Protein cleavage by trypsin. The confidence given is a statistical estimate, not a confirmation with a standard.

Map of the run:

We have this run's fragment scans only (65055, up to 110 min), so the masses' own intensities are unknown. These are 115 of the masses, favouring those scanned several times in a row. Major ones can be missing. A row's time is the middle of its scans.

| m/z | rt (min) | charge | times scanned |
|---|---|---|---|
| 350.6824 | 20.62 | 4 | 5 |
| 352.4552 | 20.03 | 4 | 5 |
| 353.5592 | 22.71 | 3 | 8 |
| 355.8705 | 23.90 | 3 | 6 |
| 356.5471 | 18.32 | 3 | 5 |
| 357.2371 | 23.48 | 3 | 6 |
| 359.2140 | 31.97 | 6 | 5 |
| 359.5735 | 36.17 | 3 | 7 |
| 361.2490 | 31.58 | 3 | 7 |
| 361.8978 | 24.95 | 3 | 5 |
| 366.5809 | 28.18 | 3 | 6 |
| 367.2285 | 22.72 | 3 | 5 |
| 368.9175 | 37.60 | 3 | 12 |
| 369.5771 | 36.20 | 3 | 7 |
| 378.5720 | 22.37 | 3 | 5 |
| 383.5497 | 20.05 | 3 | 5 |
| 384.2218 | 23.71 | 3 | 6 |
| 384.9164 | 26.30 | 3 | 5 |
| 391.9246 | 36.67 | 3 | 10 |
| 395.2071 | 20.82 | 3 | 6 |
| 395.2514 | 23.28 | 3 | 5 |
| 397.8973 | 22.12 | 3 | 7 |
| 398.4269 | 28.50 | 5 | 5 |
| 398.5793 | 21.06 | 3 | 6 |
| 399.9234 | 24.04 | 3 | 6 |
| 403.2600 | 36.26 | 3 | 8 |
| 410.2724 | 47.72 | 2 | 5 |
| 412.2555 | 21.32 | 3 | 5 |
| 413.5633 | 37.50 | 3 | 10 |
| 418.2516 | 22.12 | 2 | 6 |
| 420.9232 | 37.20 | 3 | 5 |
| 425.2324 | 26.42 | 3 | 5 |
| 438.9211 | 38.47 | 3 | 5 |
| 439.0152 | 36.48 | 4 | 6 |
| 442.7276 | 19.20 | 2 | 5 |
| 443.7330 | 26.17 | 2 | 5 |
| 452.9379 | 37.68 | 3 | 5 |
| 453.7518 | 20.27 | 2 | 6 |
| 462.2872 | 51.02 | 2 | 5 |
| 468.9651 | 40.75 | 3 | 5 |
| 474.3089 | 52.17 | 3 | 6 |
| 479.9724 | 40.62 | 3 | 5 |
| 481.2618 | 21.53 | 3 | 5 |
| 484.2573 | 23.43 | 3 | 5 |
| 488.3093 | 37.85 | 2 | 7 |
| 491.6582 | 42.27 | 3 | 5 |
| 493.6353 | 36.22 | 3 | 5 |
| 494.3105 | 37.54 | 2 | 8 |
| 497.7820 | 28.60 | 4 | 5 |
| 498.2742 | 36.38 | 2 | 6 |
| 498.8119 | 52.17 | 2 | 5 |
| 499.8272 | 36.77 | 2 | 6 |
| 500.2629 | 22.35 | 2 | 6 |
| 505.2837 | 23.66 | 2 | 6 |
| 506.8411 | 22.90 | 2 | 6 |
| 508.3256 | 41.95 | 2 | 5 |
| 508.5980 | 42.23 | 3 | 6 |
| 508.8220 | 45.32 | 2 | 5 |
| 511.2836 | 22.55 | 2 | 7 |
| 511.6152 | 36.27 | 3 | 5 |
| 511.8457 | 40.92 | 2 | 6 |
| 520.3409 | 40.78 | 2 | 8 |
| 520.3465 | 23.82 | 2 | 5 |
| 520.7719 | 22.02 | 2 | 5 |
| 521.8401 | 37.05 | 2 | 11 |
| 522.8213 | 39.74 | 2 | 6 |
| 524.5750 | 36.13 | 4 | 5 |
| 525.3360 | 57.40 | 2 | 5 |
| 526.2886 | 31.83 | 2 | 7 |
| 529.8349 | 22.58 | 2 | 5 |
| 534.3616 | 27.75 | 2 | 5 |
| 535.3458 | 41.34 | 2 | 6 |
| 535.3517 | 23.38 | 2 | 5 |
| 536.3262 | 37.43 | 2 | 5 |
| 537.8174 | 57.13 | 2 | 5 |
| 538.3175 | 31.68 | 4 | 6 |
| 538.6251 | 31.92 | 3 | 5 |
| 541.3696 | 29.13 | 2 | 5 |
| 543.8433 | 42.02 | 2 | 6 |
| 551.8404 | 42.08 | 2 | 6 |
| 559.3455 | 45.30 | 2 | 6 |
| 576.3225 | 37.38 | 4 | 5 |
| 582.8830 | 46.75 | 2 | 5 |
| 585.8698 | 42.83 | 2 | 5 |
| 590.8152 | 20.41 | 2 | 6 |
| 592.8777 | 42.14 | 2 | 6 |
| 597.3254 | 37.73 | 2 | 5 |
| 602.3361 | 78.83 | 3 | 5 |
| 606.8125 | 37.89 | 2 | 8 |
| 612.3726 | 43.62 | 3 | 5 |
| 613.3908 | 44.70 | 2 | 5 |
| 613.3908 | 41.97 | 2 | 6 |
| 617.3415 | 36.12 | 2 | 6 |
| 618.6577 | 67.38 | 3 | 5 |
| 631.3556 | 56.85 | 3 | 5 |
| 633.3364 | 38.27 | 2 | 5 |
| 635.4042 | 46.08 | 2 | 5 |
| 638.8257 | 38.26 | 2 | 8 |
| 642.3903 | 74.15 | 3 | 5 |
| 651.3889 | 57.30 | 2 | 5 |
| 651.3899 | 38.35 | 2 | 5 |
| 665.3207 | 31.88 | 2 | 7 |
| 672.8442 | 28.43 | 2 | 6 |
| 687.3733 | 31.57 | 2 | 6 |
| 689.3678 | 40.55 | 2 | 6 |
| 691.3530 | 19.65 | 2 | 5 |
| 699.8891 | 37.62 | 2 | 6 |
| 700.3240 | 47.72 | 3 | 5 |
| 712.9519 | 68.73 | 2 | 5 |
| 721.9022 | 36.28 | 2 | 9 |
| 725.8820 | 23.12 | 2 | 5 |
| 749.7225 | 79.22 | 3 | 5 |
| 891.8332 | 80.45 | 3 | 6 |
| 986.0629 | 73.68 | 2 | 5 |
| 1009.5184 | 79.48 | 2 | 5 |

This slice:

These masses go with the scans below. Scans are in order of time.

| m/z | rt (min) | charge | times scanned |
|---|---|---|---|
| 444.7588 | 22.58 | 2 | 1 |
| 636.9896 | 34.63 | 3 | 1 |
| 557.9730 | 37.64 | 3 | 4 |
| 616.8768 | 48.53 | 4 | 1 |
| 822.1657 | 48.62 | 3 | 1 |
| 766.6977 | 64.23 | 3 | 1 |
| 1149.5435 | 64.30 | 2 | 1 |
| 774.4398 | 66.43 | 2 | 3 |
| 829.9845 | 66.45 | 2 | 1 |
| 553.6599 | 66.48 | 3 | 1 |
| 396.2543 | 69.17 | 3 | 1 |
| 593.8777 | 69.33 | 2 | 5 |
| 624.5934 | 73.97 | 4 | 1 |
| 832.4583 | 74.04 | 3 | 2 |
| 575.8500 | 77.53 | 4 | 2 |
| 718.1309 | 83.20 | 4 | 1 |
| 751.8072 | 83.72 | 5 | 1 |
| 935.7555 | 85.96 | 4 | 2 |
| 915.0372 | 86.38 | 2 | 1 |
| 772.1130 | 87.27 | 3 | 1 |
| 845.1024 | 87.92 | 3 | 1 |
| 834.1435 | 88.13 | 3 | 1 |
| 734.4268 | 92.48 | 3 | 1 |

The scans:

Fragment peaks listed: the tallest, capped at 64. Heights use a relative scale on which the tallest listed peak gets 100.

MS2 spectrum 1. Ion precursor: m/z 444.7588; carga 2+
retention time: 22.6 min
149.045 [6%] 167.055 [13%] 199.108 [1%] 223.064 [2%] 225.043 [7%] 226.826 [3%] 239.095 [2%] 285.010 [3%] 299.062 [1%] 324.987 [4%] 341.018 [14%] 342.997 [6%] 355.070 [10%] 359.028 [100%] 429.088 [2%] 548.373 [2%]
Assigned peaks: none made
Top hit: none found

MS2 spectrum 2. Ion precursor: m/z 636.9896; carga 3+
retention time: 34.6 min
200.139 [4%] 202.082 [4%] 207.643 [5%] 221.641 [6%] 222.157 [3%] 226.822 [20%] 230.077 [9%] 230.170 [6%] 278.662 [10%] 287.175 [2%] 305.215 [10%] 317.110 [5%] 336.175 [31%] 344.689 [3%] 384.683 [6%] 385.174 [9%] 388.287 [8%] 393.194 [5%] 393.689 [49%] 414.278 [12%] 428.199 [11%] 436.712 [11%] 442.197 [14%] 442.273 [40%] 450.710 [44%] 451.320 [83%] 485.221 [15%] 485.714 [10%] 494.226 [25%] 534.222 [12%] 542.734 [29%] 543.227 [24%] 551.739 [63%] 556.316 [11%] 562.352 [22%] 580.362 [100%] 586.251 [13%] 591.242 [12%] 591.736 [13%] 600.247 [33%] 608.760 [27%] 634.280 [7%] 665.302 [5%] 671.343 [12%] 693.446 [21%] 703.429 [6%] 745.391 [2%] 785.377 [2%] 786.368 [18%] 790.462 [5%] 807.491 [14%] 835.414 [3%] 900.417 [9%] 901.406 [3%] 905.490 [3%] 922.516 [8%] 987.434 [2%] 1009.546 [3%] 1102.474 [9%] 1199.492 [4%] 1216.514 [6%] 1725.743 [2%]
Assigned peaks: y2 (580.362); y1 (451.320); b7(2+) (551.739); b4(2+) (393.689); b5(2+) (450.710); b1 (442.273); b8-NH3(2+) (600.247); b3(2+) (336.175); b7-H2O(2+) (542.734); b8(2+) (608.760); b6(2+) (494.226); b7-NH3(2+) (543.227); y2-H2O (562.352); y3 (693.446); b4 (786.368); b6-H2O(2+) (485.221); b5-NH3(2+) (442.197); y4 (807.491); a1 (414.278); b3 (671.343); b2 (556.316); b2(2+) (278.662); cleaved tag (305.215); b6-NH3(2+) (485.714); int ND (230.077); b4-NH3(2+) (385.174); b7 (1102.474); b5 (900.417); y5 (922.516); b8 (1216.514); b4-H2O(2+) (384.683); b1(2+) (221.641); y4-NH3 (790.462); int DNS (317.110); b9(2+) (665.302); b8-NH3 (1199.492); int NS (202.082); y6 (1009.546); y5-NH3 (905.490)
Top hit: [TMTpro]-HNDDNSDNLEK[TMTpro]
Confidence: 0.99
Other candidates: none

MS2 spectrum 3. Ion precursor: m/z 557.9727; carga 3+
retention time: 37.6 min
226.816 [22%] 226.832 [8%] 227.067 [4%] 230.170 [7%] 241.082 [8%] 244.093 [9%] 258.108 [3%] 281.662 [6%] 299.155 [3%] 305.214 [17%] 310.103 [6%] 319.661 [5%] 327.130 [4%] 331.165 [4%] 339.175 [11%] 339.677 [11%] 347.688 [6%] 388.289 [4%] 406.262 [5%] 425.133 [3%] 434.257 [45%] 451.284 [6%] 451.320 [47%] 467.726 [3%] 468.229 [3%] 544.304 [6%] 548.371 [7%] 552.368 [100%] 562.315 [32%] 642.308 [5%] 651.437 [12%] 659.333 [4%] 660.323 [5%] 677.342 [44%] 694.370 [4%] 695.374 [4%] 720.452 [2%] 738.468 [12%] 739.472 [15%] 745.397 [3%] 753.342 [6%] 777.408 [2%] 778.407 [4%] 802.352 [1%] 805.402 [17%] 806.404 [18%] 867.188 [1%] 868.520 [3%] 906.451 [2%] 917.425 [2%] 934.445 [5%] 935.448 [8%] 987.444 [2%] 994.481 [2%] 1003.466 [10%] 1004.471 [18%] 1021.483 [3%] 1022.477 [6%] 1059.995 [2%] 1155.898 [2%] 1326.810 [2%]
Assigned peaks: y2 (552.368); y1 (451.320); b1 (434.257); b3 (677.342); b2 (562.315); cleaved tag (305.214); b4 (805.402); y3 (651.437); y4 (738.468); b6-H2O (1003.466); int QD (244.093); b2-H2O (544.304); b5 (934.445); a1 (406.262); b3-H2O (659.333); int QE (258.108); b6 (1021.483); y4-H2O (720.452); a4 (777.408); a5 (906.451); b5-NH3 (917.425)
Top hit: [TMTpro]-EQDQESVTK[TMTpro]
Confidence: 0.99
Other candidates: none

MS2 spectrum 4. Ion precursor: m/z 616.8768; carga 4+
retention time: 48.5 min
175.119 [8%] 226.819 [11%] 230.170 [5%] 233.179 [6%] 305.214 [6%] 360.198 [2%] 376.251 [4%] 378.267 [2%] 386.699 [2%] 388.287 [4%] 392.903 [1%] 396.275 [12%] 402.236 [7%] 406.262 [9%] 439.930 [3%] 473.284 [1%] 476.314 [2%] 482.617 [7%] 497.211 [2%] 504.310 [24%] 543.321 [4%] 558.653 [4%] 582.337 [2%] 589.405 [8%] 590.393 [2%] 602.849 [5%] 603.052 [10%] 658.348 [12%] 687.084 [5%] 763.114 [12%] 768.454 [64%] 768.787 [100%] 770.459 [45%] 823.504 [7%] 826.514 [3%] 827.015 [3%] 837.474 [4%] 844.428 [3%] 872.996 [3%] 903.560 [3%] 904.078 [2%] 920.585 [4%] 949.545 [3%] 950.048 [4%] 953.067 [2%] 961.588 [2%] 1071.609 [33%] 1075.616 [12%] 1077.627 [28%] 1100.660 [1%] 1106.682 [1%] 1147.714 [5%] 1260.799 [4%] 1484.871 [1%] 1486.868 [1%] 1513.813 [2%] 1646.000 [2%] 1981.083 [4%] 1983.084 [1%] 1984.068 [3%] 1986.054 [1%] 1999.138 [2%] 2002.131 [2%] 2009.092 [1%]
Assigned peaks: b3 (658.348); y4(2+) (396.275); y10(3+) (603.052); b1 (406.262); y1 (175.119); b5(3+) (402.236); b7(3+) (482.617); cleaved tag (305.214); y7 (1147.714); y12(3+) (687.084); b5(2+) (602.849); y5 (920.585); b9(2+) (837.474); y8 (1260.799); b9(3+) (558.653); b2 (543.321); b10(2+) (872.996); b6(3+) (439.930); y5-NH3 (903.560); y2-NH3 (590.393); b10(3+) (582.337); y11(2+) (961.588); b4(2+) (386.699); a1 (378.267); y11-NH3(2+) (953.067); y10(2+) (904.078)
Top hit: [TMTpro]-THDNK[TMTpro]LQVEAIK[TMTpro]R
Confidence: 0.99
Other candidates: none

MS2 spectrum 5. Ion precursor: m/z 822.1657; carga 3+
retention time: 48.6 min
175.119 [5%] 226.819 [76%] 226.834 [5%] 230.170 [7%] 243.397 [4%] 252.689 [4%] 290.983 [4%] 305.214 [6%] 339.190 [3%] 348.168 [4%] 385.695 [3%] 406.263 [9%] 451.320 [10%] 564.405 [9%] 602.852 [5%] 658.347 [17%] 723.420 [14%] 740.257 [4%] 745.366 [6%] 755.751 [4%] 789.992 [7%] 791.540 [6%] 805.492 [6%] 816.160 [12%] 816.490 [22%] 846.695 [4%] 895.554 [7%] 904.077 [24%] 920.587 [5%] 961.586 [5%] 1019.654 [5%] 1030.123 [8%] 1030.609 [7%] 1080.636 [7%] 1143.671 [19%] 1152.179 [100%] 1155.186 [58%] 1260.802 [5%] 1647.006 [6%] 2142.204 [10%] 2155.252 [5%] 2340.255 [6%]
The same neutral mass as scan 4, in a different charge state and at about the same time. The peaks in common include scan 4's b1, b3, b5(2+), y1, y5, y8, y10(2+) and y11(2+).
Assigned peaks: y10(2+) (904.077); precursor-NH3(3+) (816.490); b3 (658.347); b7(2+) (723.420); precursor-H2O(3+) (816.160); b1 (406.263); y12(2+) (1030.123); y10-NH3(2+) (895.554); cleaved tag (305.214); y4 (791.540); y1 (175.119); y5 (920.587); y11(2+) (961.586); b5(2+) (602.852); y8 (1260.802); y6 (1019.654)
Top hit: [TMTpro]-THDNK[TMTpro]LQVEAIK[TMTpro]R
Confidence: 0.99
Other candidates: none

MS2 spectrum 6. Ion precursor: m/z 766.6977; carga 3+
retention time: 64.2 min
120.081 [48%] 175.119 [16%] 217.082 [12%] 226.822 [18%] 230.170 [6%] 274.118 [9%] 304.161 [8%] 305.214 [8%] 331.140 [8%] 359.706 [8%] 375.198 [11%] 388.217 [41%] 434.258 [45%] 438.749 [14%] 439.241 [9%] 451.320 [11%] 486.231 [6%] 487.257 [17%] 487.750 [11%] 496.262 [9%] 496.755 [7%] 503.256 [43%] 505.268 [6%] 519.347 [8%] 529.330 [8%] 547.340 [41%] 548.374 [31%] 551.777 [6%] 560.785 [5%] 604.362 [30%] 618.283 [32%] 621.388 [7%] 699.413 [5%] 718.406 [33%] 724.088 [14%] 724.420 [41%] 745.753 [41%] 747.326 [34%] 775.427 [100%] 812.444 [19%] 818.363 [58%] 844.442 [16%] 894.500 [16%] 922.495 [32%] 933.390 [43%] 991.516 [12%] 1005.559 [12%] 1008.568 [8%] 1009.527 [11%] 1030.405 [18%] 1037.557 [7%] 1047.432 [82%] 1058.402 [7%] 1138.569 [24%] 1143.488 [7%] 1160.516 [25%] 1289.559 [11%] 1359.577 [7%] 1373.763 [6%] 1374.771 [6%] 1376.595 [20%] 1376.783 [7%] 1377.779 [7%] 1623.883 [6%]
Assigned peaks: b5 (775.427); y9 (1047.432); y7 (818.363); immonium F (120.081); b1 (434.258); y4 (503.256); y8 (933.390); b2 (547.340); y6 (747.326); b4 (718.406); y5 (618.283); b6 (922.495); b3 (604.362); y10 (1160.516); b8 (1138.569); y12 (1376.595); y9-NH3 (1030.405); a6 (894.500); y1 (175.119); int SE (217.082); b7-H2O (991.516); y11 (1289.559); y3 (375.198); b7 (1009.527); a2 (519.347); y2 (304.161); b2-H2O (529.330); cleaved tag (305.214); y10-NH3 (1143.488); y4-NH3 (486.231)
Top hit: [TMTpro]-EIGNGFSELNDAEDQAER
Confidence: 0.99
Other candidates: none

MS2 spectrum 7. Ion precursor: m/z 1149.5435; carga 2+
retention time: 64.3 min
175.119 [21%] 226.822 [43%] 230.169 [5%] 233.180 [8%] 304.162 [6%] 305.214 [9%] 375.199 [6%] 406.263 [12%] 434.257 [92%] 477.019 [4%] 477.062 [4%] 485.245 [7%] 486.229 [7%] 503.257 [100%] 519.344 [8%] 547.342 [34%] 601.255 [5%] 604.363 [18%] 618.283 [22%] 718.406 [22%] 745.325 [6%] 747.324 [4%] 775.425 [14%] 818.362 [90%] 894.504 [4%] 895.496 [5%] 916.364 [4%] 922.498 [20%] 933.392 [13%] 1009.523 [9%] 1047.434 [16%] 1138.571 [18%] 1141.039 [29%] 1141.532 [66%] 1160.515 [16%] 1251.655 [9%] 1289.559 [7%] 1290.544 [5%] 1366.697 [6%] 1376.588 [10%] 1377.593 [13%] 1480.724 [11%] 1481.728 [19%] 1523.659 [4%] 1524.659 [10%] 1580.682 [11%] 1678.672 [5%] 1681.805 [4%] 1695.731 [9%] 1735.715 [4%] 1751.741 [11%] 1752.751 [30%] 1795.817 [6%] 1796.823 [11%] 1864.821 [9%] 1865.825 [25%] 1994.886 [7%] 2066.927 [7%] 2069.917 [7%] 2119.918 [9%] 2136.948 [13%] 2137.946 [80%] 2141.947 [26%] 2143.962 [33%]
Same neutral mass as scan 6, in a different charge state and at about the same time. Recurring here: scan 6's y5, y6, y7, y8, y9, y10, y11 and y12.
Assigned peaks: y4 (503.257); b1 (434.257); y7 (818.362); precursor-NH3(2+) isotope (1141.532); b2 (547.342); precursor-NH3(2+) (1141.039); b4 (718.406); y5 (618.283); y1 (175.119); b6 (922.498); b11 isotope (1481.728); b3 (604.363); b8 (1138.571); y10 (1160.515); y9 (1047.434); b5 (775.425); y12 isotope (1377.593); y8 (933.392); a1 (406.263); y14 (1580.682); b14 isotope (1796.823); b11 (1480.724); y16 (1751.741); y12 (1376.588); cleaved tag (305.214); b7 (1009.523); y17 (1864.821); b9 (1251.655); a2 (519.344); y11 (1289.559); y4-NH3 (486.229); y4-H2O (485.245); y2 (304.162); b14 (1795.817); y3 (375.199); y5-NH3 (601.255); y13 (1523.659); y6 (747.324); a6 (894.504); y8-NH3 (916.364)
Top hit: [TMTpro]-EIGNGFSELNDAEDQAER
Confidence: 0.99
Other candidates: none

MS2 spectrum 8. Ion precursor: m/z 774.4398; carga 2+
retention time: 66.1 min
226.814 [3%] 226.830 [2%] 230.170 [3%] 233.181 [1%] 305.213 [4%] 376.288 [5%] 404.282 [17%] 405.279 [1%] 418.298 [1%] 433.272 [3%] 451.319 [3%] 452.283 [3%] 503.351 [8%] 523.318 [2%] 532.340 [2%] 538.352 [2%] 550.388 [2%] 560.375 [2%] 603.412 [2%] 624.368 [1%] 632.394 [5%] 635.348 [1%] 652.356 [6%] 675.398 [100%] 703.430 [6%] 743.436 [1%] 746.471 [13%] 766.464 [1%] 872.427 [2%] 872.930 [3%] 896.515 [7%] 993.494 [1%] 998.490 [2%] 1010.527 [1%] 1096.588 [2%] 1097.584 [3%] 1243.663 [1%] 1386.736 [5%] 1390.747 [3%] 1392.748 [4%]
Assigned peaks: y5 (896.515); b3 (652.356); cleaved tag (305.213); b1 (452.283); y1 (451.319); b2 (523.318); y2 (538.352); y7 (1096.588); b6-NH3 (993.494); a3 (624.368); b6 (1010.527)
Top hit: [TMTpro]-FAEPFNSK[TMTpro]
Confidence: 0.90
Other candidates: none

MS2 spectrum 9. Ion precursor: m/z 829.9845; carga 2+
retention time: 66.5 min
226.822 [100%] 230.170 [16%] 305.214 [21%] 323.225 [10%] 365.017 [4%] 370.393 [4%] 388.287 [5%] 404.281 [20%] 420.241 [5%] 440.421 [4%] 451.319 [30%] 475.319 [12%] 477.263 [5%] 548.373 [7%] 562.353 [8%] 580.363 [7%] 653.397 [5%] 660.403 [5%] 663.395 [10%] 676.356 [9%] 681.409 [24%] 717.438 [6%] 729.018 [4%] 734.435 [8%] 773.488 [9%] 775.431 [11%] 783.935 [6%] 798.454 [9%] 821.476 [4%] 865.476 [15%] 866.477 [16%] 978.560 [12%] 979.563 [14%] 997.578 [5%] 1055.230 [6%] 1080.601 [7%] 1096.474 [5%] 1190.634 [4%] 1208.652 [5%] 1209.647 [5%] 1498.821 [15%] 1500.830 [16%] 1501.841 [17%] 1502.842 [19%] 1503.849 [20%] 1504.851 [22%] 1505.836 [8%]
Assigned peaks: y1 (451.319); y3 (681.409); cleaved tag (305.214); b6 isotope (866.477); b6 (865.476); b7 isotope (979.563); b7 (978.560); b2 (475.319); b4 (663.395); b3 (562.353); b5 (734.435); y7-NH3 (1080.601); y2 (580.363); b9 isotope (1209.647); b9 (1208.652); b9-H2O (1190.634); precursor-NH3(2+) (821.476)
Top hit: [TMTpro]-GLSTAMITEK[TMTpro]
Confidence: 0.99
Other candidates: none

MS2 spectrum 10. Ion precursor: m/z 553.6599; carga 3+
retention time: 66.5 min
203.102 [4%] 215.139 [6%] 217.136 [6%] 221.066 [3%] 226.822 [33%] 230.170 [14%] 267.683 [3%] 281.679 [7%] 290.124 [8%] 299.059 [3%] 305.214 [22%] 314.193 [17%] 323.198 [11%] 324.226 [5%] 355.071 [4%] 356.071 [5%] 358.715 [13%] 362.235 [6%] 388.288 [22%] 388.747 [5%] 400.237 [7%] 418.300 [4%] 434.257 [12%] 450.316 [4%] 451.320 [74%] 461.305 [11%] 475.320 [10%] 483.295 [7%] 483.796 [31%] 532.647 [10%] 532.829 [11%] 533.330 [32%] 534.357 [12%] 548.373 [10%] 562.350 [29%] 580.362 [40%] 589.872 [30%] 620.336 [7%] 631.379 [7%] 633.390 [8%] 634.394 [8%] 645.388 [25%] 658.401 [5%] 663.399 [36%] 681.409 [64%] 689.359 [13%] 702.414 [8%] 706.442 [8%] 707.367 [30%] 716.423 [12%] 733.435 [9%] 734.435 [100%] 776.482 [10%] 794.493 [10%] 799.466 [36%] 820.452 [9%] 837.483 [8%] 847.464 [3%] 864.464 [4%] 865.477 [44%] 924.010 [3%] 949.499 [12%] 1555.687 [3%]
Same neutral mass as scan 9, at another charge and at about the same time. The peaks in common include scan 9's b2, b3, b4, b5, b6, y1, y2 and y3.
Assigned peaks: b5 (734.435); y1 (451.320); y3 (681.409); b6 (865.477); y2 (580.362); b4 (663.399); b3 (562.350); b4-H2O (645.388); cleaved tag (305.214); b5-H2O (716.423); a3 (534.357); y4-H2O (776.482); b2 (475.320); y4 (794.493); a5 (706.442); a6 (837.483); y2-H2O(2+) (281.679); int IT (215.139); b1 (362.235); y4-H2O(2+) (388.747); b6-H2O (847.464)
Top hit: [TMTpro]-GLSTAMITEK[TMTpro]
Confidence: 0.99
Other candidates: none

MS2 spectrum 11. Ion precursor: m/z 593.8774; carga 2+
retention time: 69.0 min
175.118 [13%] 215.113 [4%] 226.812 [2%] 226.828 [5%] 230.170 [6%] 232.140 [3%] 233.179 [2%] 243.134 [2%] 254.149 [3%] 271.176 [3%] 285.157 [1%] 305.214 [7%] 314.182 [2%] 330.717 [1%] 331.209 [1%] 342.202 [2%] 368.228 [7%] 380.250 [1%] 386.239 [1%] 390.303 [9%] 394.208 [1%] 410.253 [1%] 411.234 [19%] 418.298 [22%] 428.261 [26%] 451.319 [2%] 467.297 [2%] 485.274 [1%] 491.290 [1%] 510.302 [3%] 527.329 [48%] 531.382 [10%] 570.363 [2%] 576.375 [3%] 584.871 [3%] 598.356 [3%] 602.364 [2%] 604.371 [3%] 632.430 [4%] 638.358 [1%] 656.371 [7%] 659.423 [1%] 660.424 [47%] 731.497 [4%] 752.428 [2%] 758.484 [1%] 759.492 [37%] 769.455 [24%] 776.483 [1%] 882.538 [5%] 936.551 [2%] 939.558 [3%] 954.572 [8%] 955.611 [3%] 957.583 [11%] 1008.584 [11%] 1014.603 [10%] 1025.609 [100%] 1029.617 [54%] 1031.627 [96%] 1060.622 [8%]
Assigned peaks: y5 (527.329); b3 (660.424); b4 (759.492); y4 (428.261); y7 (769.455); b1 (418.298); y4-NH3 (411.234); y1 (175.118); b2 (531.382); a1 (390.303); y6 (656.371); cleaved tag (305.214); y2-NH3 (215.113); a4 (731.497); a3 (632.430); y5-NH3 (510.302); y2 (232.140); b6 (955.611); precursor-H2O(2+) (584.871); int PVG (254.149); y3-NH3 (314.182); int LE (243.134); y7-NH3 (752.428); int LEV (342.202); y3 (331.209); y4-H2O (410.253); y6-H2O (638.358)
Top hit: [TMTpro]-ILEVPVGR
Confidence: 0.99
Other candidates: none

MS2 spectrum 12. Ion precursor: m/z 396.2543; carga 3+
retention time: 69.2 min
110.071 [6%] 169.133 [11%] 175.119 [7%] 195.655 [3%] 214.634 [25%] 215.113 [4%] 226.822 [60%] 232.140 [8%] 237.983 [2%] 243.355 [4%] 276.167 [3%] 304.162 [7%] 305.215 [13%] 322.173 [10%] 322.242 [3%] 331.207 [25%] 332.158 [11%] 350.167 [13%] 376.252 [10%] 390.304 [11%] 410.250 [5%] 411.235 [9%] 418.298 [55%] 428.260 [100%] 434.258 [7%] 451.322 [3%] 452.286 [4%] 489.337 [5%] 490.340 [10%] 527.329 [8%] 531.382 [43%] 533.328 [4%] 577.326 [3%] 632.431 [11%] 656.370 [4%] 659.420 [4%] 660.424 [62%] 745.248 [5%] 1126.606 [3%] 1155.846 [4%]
The same neutral mass as scan 11, in a different charge state and at about the same time. Recurring here: scan 11's b2, b3, y1, y2, y3, y4, y5 and y6.
Assigned peaks: y4 (428.260); b3 (660.424); b1 (418.298); b2 (531.382); y4(2+) (214.634); y3 (331.207); cleaved tag (305.215); a3 (632.431); a1 (390.304); y4-NH3 (411.235); y2 (232.140); y5 (527.329); y1 (175.119); y4-H2O (410.250); y2-NH3 (215.113); y6 (656.370)
Top hit: [TMTpro]-ILEVPVGR
Confidence: 0.99
Other candidates: none

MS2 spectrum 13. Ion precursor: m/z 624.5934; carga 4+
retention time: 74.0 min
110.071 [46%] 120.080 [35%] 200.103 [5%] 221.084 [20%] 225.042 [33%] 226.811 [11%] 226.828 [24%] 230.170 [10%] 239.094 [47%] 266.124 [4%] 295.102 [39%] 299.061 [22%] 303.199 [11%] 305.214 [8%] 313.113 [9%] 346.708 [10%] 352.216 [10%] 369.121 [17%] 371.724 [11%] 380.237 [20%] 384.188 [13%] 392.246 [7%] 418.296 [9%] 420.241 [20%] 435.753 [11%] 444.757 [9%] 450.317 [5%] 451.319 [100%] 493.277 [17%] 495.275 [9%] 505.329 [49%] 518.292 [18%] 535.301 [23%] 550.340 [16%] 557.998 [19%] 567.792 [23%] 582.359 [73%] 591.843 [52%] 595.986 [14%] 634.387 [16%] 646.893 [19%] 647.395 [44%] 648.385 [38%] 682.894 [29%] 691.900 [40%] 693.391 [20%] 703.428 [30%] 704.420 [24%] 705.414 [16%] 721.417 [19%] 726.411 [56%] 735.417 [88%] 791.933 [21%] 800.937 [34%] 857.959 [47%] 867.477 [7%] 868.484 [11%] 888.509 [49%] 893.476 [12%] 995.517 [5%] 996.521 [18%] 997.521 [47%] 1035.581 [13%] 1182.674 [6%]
Assigned peaks: y1 (451.319); b11(2+) (735.417); y2 (582.359); b11-H2O(2+) (726.411); b8(2+) (591.843); b13(2+) (857.959); b10(2+) (691.900); b9(2+) (648.385); b12(2+) (800.937); b10-H2O(2+) (682.894); b7(2+) (535.301); b12-H2O(2+) (791.933); b1 (420.241); y3-NH3 (693.391); b14(2+) (893.476); cleaved tag (305.214); a1 (392.246); b8 (1182.674); int AQ (200.103)
Top hit: [TMTpro]-DVRPPAELISSMNAQMK[TMTpro]
Confidence: 0.99
Other candidates: none

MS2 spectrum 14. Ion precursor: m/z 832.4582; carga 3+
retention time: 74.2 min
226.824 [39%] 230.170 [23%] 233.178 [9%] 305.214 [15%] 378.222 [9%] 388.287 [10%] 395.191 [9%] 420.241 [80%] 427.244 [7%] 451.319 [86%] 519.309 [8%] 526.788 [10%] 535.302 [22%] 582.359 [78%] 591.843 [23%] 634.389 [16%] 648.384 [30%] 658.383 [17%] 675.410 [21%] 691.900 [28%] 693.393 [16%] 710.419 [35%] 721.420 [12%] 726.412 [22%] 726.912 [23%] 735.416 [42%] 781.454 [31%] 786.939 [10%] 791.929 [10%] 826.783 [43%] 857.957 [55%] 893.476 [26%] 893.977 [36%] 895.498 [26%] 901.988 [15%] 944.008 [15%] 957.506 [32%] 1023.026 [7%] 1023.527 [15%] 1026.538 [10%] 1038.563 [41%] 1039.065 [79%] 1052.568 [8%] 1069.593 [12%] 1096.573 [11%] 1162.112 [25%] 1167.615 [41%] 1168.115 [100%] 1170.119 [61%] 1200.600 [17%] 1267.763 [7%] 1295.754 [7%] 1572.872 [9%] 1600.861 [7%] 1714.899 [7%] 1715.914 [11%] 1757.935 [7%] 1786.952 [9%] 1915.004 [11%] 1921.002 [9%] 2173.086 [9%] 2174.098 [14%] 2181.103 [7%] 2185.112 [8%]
The same neutral mass as scan 13, at another charge and at about the same time. The peaks in common include that scan's b8(2+), b9(2+), b10(2+), b11(2+), b13(2+), b14(2+), y1 and y2.
Assigned peaks: y1 (451.319); b1 (420.241); y16(2+) isotope (1039.065); y2 (582.359); b13(2+) (857.957); precursor-NH3(3+) (826.783); b11(2+) (735.416); y16(2+) (1038.563); b14(2+) isotope (893.977); y3 (710.419); b15(2+) (957.506); y4 (781.454); b9(2+) (648.384); b10(2+) (691.900); y5 (895.498); b14(2+) (893.476); b8(2+) (591.843); b11-H2O(2+) isotope (726.912); b7(2+) (535.302); b11-H2O(2+) (726.412); b3 (675.410); b3-NH3 (658.383); y8 (1200.600); y3-NH3 (693.393); b16(2+) isotope (1023.527); cleaved tag (305.214); b7 (1069.593); b13 isotope (1715.914); b12-H2O(2+) (791.929); b7-NH3(2+) (526.788); y6 (1026.538); int PPAE (395.191); b4-NH3(2+) (378.222); a12 (1572.872); b7-NH3 (1052.568); b2 (519.309); b13 (1714.899); b12 (1600.861); b16(2+) (1023.026); a9 (1267.763); b9 (1295.754)
Top hit: [TMTpro]-DVRPPAELISSMNAQMK[TMTpro]
Confidence: 0.99
Other candidates: none

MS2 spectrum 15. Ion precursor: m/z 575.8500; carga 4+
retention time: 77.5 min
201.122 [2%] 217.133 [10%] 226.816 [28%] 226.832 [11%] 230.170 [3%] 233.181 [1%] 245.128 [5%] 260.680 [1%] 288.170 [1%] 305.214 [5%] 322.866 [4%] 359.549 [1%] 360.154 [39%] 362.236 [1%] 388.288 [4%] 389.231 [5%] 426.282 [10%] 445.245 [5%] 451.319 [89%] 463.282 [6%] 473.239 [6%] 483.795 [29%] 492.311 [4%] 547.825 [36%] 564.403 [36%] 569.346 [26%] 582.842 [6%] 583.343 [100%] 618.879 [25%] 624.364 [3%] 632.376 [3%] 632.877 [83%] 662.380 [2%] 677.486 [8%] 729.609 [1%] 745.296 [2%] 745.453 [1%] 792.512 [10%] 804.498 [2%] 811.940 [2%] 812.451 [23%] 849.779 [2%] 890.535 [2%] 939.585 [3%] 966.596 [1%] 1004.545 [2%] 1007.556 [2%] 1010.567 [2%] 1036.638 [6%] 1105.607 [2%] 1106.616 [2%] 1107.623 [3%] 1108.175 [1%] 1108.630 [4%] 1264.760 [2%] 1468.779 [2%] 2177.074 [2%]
Assigned peaks: b5(2+) (583.343); y1 (451.319); b6(2+) (632.877); int PFD (360.154); b4(2+) (547.825); y2 (564.403); b3(2+) (483.795); b9(2+) (812.451); b2(2+) (426.282); int PF-CO (217.133); y4 (792.512); y3 (677.486); int PFDL (473.239); y6 (1036.638); cleaved tag (305.214); int PF (245.128); b6-NH3(2+) (624.364); y5 (939.585)
Top hit: [TMTpro]-NK[TMTpro]DQAVPFDLIK[TMTpro]
Confidence: 0.99
Other candidates: none

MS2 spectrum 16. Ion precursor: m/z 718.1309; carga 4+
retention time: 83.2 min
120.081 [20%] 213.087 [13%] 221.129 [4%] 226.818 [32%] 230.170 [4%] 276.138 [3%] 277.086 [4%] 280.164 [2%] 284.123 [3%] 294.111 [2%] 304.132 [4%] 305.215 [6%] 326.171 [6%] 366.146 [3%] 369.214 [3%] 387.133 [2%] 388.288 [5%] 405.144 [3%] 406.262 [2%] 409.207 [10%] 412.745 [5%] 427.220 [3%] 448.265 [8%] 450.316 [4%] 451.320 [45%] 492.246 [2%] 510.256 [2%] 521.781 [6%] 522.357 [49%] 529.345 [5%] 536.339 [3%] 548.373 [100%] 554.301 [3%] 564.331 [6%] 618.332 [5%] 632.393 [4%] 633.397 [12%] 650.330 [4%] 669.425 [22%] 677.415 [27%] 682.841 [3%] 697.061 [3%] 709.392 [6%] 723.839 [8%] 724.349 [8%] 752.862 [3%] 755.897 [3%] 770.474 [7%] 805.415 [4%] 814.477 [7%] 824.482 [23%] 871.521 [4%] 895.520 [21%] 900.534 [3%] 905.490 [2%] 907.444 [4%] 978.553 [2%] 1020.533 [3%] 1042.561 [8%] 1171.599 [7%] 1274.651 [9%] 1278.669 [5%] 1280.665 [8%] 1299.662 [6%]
Assigned peaks: y2 (522.357); y1 (451.320); b4 (677.415); b5 (824.482); y3 (669.425); b6 (895.520); immonium F (120.081); int PD (213.087); b7 (1042.561); b8 (1171.599); y4 (770.474); cleaved tag (305.215); b9 (1299.662); b3 (564.331); int PDL (326.171); y5 (871.521); int M[Oxidation]GV (304.132); int M[Oxidation]E (277.086); int APD (284.123); int M[Oxidation]EQ (405.144); int PDLT (427.220); int FAM[Oxidation] (366.146); a3 (536.339); b1 (406.262); b7-CH4SO (978.553); int M[Oxidation]EQ-H2O (387.133)
Top hit: [TMTpro]-TGTLFAM[Oxidation]EQM[Oxidation]GVAPDLTTFAK[TMTpro]
Confidence: 0.99
Other candidates: none

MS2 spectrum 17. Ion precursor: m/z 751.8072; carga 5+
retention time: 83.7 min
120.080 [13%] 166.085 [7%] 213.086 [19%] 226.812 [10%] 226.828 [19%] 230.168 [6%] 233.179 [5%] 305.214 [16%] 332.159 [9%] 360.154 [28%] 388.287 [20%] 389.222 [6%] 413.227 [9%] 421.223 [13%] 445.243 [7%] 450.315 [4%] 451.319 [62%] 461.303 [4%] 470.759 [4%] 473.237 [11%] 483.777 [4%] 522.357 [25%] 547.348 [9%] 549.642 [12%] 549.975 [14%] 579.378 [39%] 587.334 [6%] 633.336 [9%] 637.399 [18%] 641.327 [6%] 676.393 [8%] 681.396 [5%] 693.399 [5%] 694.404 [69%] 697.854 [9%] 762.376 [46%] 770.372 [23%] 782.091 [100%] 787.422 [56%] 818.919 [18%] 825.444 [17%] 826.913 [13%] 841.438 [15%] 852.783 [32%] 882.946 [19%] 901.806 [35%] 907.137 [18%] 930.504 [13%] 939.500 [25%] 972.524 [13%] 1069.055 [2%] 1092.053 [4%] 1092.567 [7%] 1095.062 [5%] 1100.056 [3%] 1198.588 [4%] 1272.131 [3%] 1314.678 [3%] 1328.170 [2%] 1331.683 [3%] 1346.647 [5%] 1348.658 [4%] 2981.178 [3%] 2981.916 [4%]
Assigned peaks: b15(3+) (782.091); y1 (451.319); b10(2+) (762.376); y3 (579.378); b18(3+) (901.806); b17(3+) (852.783); int PDF (360.154); y2 (522.357); b19(3+) (939.500); b13(2+) (882.946); int PD (213.086); int GFK[TMTpro] (637.399); b11(2+) (818.919); cleaved tag (305.214); b20(3+) (972.524); immonium F (120.080); int PDFI (473.237); b8(2+) (633.336); b9(2+) (697.854); y4-NH3 (676.393); b5(2+) (483.777)
Top hit: [TMTpro]-NMFIRPSDEELAGFK[TMTpro]PDFIVM[Oxidation]NGAK[TMTpro]
Confidence: 0.99
Other candidates: none

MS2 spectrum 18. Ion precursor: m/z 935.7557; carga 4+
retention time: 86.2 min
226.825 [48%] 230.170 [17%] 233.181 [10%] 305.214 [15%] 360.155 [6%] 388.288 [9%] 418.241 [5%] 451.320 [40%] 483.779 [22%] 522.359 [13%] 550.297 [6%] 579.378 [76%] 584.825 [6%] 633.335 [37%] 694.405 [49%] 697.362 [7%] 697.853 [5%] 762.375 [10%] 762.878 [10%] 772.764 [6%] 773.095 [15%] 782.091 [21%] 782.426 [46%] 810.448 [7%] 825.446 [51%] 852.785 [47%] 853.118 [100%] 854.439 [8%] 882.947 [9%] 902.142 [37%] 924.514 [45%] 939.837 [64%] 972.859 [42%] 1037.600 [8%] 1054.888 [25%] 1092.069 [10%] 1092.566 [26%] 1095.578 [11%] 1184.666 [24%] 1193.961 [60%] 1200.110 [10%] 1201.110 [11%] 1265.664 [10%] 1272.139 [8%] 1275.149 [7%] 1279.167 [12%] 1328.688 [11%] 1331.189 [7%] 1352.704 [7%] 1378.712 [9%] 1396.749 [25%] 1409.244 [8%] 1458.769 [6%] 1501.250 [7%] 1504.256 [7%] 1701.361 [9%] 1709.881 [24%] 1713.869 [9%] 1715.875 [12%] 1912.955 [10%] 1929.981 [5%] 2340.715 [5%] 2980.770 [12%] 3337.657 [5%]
Relative to scan 17, the neutral mass is about 15.01 Da lighter. The peaks in common include scan 17's b9(2+), b10(2+), b13(2+), b15(3+), b17(3+), y1, y2 and y3.
Assigned peaks: b17(3+) isotope (853.118); y3 (579.378); y5 (825.446); y4 (694.405); b17(3+) (852.785); b15(3+) isotope (782.426); y6 (924.514); y1 (451.320); b8(2+) (633.335); y10 (1396.749); y8 (1184.666); b5(2+) (483.779); b15(3+) (782.091); cleaved tag (305.214); y2 (522.359); b8 (1265.664); b10(2+) isotope (762.878); b10(2+) (762.375); b13(2+) (882.947); y7 (1037.600); b12(2+) (854.439); b4 (810.448); b3 (697.362); b2 (550.297); int PDF (360.155); b9(2+) (697.853)
Top hit: [TMTpro]-NMFIRPSDEELAGFK[TMTpro]PDFIVMN[Deamidated]GAK[TMTpro]
Confidence: 0.99
Other candidates: none

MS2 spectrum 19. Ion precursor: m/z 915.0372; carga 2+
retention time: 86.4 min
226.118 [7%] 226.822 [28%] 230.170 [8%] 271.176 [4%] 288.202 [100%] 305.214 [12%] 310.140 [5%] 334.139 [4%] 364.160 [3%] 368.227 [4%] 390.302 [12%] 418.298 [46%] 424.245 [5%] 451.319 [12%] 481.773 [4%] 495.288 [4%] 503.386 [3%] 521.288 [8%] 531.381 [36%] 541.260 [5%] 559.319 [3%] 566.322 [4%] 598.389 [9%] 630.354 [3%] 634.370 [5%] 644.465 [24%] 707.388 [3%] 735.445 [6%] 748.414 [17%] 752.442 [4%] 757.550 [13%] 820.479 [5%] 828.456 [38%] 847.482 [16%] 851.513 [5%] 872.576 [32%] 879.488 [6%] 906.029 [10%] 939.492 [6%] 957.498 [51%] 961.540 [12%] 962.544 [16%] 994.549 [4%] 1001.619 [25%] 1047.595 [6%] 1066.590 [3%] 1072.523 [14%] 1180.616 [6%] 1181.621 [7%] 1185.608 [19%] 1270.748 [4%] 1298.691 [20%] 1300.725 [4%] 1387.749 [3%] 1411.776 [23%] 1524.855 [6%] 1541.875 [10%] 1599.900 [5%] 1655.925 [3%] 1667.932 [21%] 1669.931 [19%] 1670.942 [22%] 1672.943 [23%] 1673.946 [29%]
Assigned peaks: y2 (288.202); y9 (957.498); b1 (418.298); y8 (828.456); b2 (531.381); b5 (872.576); b6 (1001.619); b3 (644.465); y13 (1411.776); y12 (1298.691); y11 (1185.608); y10 (1072.523); b4 (757.550); cleaved tag (305.214); a1 (390.302); b12 (1541.875); precursor-H2O(2+) (906.029); y9-H2O (939.492); int PTAGVD (541.260); y2-NH3 (271.176); b9 (1270.748); a2 (503.386); y5 (559.319); y6 (630.354)
Top hit: [TMTpro]-LLLLDEPTAGVDIR
Confidence: 0.99
Other candidates: none

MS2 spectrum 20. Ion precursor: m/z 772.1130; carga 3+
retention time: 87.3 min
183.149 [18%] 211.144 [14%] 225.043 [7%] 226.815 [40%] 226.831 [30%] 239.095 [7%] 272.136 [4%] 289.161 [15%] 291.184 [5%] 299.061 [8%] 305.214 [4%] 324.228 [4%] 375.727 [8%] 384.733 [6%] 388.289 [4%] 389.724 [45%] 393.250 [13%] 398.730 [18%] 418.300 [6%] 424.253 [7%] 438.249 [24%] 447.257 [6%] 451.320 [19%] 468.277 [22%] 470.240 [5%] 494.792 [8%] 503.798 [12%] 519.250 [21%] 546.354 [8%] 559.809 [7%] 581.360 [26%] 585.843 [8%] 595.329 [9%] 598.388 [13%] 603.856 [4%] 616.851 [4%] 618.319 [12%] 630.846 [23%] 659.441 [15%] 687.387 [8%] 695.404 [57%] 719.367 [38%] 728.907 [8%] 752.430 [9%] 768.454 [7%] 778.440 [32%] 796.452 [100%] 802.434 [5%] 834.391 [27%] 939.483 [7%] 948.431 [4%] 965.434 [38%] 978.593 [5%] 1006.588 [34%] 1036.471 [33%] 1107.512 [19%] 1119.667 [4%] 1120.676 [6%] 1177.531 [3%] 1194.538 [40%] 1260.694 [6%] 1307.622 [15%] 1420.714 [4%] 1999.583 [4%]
Assigned peaks: y2-NH3 (581.360); b9(2+) (630.846); y1 (451.320); y2 (598.388); b8(2+) (595.329); b11-H2O(2+) (728.907); b10(2+) (687.387); b7(2+) (559.809); b9 (1260.694); y2-NH3(2+) (291.184); b12(2+) (802.434); cleaved tag (305.214)
Top hit: [TMTpro]-RLQESAEAALTEIFK[TMTpro]
Confidence: 0.80
Other candidates: none of these, 0.20
Likely also present: [TMTpro]-YLNTPIISAAMDTVTENR (3+, m/z 771.74): y2 (289.161); y4 (519.250); y5 (618.319); b3 (695.404); y6 (719.367); b4 (796.452); y7 (834.391); y8 (965.434); b6 (1006.588); y9 (1036.471); y10 (1107.512); b7 (1119.667); y11 (1194.538); y12 (1307.622); y13 (1420.714)

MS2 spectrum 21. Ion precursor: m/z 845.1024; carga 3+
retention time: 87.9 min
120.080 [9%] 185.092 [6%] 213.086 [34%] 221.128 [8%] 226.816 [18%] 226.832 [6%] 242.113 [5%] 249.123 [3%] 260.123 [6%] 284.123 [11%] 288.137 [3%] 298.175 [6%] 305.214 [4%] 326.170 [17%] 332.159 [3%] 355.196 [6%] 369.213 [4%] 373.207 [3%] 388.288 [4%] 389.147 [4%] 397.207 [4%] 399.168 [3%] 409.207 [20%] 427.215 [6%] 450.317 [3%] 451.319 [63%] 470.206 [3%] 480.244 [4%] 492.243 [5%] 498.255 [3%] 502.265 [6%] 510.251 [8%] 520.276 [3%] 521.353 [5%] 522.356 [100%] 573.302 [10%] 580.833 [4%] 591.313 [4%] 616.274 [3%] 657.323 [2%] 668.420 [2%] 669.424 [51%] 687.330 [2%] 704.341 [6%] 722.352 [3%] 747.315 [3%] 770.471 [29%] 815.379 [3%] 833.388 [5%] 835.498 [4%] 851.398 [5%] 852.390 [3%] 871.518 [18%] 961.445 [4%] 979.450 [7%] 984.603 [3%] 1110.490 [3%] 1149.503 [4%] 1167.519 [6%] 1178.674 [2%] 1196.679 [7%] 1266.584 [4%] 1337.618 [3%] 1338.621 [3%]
Relative to scan 16, the neutral mass is about 336.21 Da lighter. Shared peaks include that scan's y1, y2, y3, y4 and y5.
Assigned peaks: y2 (522.356); y1 (451.319); y3 (669.424); int PD (213.086); y4 (770.471); y5 (871.518); int PDL (326.170); int APD (284.123); b6-H2O (573.302); immonium F (120.080); int TF-CO (221.128); b9 (979.450); y8 (1196.679); b4-H2O (355.196); b3 (260.123); b5-H2O (502.265); int PDLT (427.215); b11 (1167.519); int PD-CO (185.092); b7-H2O (704.341); b3-H2O (242.113); b8 (851.398); b8-H2O (833.388); int APDL (397.207); int MEQ (389.147); cleaved tag (305.214); b11-H2O (1149.503); b12 (1266.584); b9-H2O (961.445); b6 (591.313); int TF (249.123); b4 (373.207); b13 isotope (1338.621); b7 (722.352); y6 (984.603); b5 (520.276); b10 (1110.490); int MGV (288.137); b13 (1337.618); y8-H2O (1178.674)
Top hit: TGTLFAMEQMGVAPDLTTFAK[TMTpro]
Confidence: 0.99
Other candidates: none

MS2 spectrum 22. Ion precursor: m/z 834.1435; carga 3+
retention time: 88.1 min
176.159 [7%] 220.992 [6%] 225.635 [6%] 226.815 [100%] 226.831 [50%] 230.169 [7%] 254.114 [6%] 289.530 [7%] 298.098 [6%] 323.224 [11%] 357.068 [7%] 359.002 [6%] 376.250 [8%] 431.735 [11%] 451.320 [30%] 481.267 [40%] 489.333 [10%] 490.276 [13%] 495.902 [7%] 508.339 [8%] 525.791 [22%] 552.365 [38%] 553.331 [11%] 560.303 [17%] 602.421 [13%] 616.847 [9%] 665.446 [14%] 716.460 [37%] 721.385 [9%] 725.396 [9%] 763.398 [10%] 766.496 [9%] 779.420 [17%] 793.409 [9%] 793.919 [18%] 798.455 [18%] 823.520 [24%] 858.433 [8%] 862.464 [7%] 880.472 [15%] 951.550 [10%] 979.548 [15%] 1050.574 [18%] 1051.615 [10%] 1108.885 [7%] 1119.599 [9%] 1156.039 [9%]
Assigned peaks: y2 (552.365); y1 (451.320); y5 (823.520); b7 (1050.574); b4 (779.420); b5 (880.472); b6 (979.548); y3 (665.446); b2 (553.331); y7 (1051.615); b8-H2O (1119.599); y4 (766.496); b5-H2O (862.464)
Top hit: [TMTpro]-FTPETVASLQAEVGTLTK[TMTpro]
Confidence: 0.99
Other candidates: none

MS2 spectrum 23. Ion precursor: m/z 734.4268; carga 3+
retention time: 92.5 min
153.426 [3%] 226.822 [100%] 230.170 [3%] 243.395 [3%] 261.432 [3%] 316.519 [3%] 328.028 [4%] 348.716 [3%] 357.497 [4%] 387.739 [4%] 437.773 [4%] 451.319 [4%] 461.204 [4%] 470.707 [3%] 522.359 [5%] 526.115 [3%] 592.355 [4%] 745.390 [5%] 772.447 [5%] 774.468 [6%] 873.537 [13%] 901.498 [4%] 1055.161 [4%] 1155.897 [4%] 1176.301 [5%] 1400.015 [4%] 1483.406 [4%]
Assigned peaks: b5 (873.537); b4 (774.468); y4 (772.447); y2 (522.359); y1 (451.319); y3-NH3 (592.355); y5 (901.498)
Top hit: [TMTpro]-LVQEVINTVEYSAK[TMTpro]
Confidence: 0.90
Other candidates: none

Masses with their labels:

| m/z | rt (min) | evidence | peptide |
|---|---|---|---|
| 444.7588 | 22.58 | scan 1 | no label |
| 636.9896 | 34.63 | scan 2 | [TMTpro]-HNDDNSDNLEK[TMTpro] |
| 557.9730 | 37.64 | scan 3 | [TMTpro]-EQDQESVTK[TMTpro] |
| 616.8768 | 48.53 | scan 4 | [TMTpro]-THDNK[TMTpro]LQVEAIK[TMTpro]R |
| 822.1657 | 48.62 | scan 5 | [TMTpro]-THDNK[TMTpro]LQVEAIK[TMTpro]R |
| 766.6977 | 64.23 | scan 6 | [TMTpro]-EIGNGFSELNDAEDQAER |
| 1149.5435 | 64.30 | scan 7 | [TMTpro]-EIGNGFSELNDAEDQAER |
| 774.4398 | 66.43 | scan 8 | [TMTpro]-FAEPFNSK[TMTpro] |
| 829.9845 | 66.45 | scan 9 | [TMTpro]-GLSTAMITEK[TMTpro] |
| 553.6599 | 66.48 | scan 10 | [TMTpro]-GLSTAMITEK[TMTpro] |
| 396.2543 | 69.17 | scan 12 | [TMTpro]-ILEVPVGR |
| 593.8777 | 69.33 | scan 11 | [TMTpro]-ILEVPVGR |
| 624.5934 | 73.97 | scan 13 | [TMTpro]-DVRPPAELISSMNAQMK[TMTpro] |
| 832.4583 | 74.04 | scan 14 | [TMTpro]-DVRPPAELISSMNAQMK[TMTpro] |
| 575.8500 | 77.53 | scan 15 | [TMTpro]-NK[TMTpro]DQAVPFDLIK[TMTpro] |
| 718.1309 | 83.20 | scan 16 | [TMTpro]-TGTLFAM[Oxidation]EQM[Oxidation]GVAPDLTTFAK[TMTpro] |
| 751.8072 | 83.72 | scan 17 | [TMTpro]-NMFIRPSDEELAGFK[TMTpro]PDFIVM[Oxidation]NGAK[TMTpro] |
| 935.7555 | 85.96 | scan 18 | [TMTpro]-NMFIRPSDEELAGFK[TMTpro]PDFIVMN[Deamidated]GAK[TMTpro] |
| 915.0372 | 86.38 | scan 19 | [TMTpro]-LLLLDEPTAGVDIR |
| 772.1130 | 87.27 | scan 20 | [TMTpro]-RLQESAEAALTEIFK[TMTpro] (uncertain) |
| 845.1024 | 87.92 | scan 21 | TGTLFAMEQMGVAPDLTTFAK[TMTpro] |
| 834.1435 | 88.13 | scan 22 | [TMTpro]-FTPETVASLQAEVGTLTK[TMTpro] |
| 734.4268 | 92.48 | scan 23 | [TMTpro]-LVQEVINTVEYSAK[TMTpro] |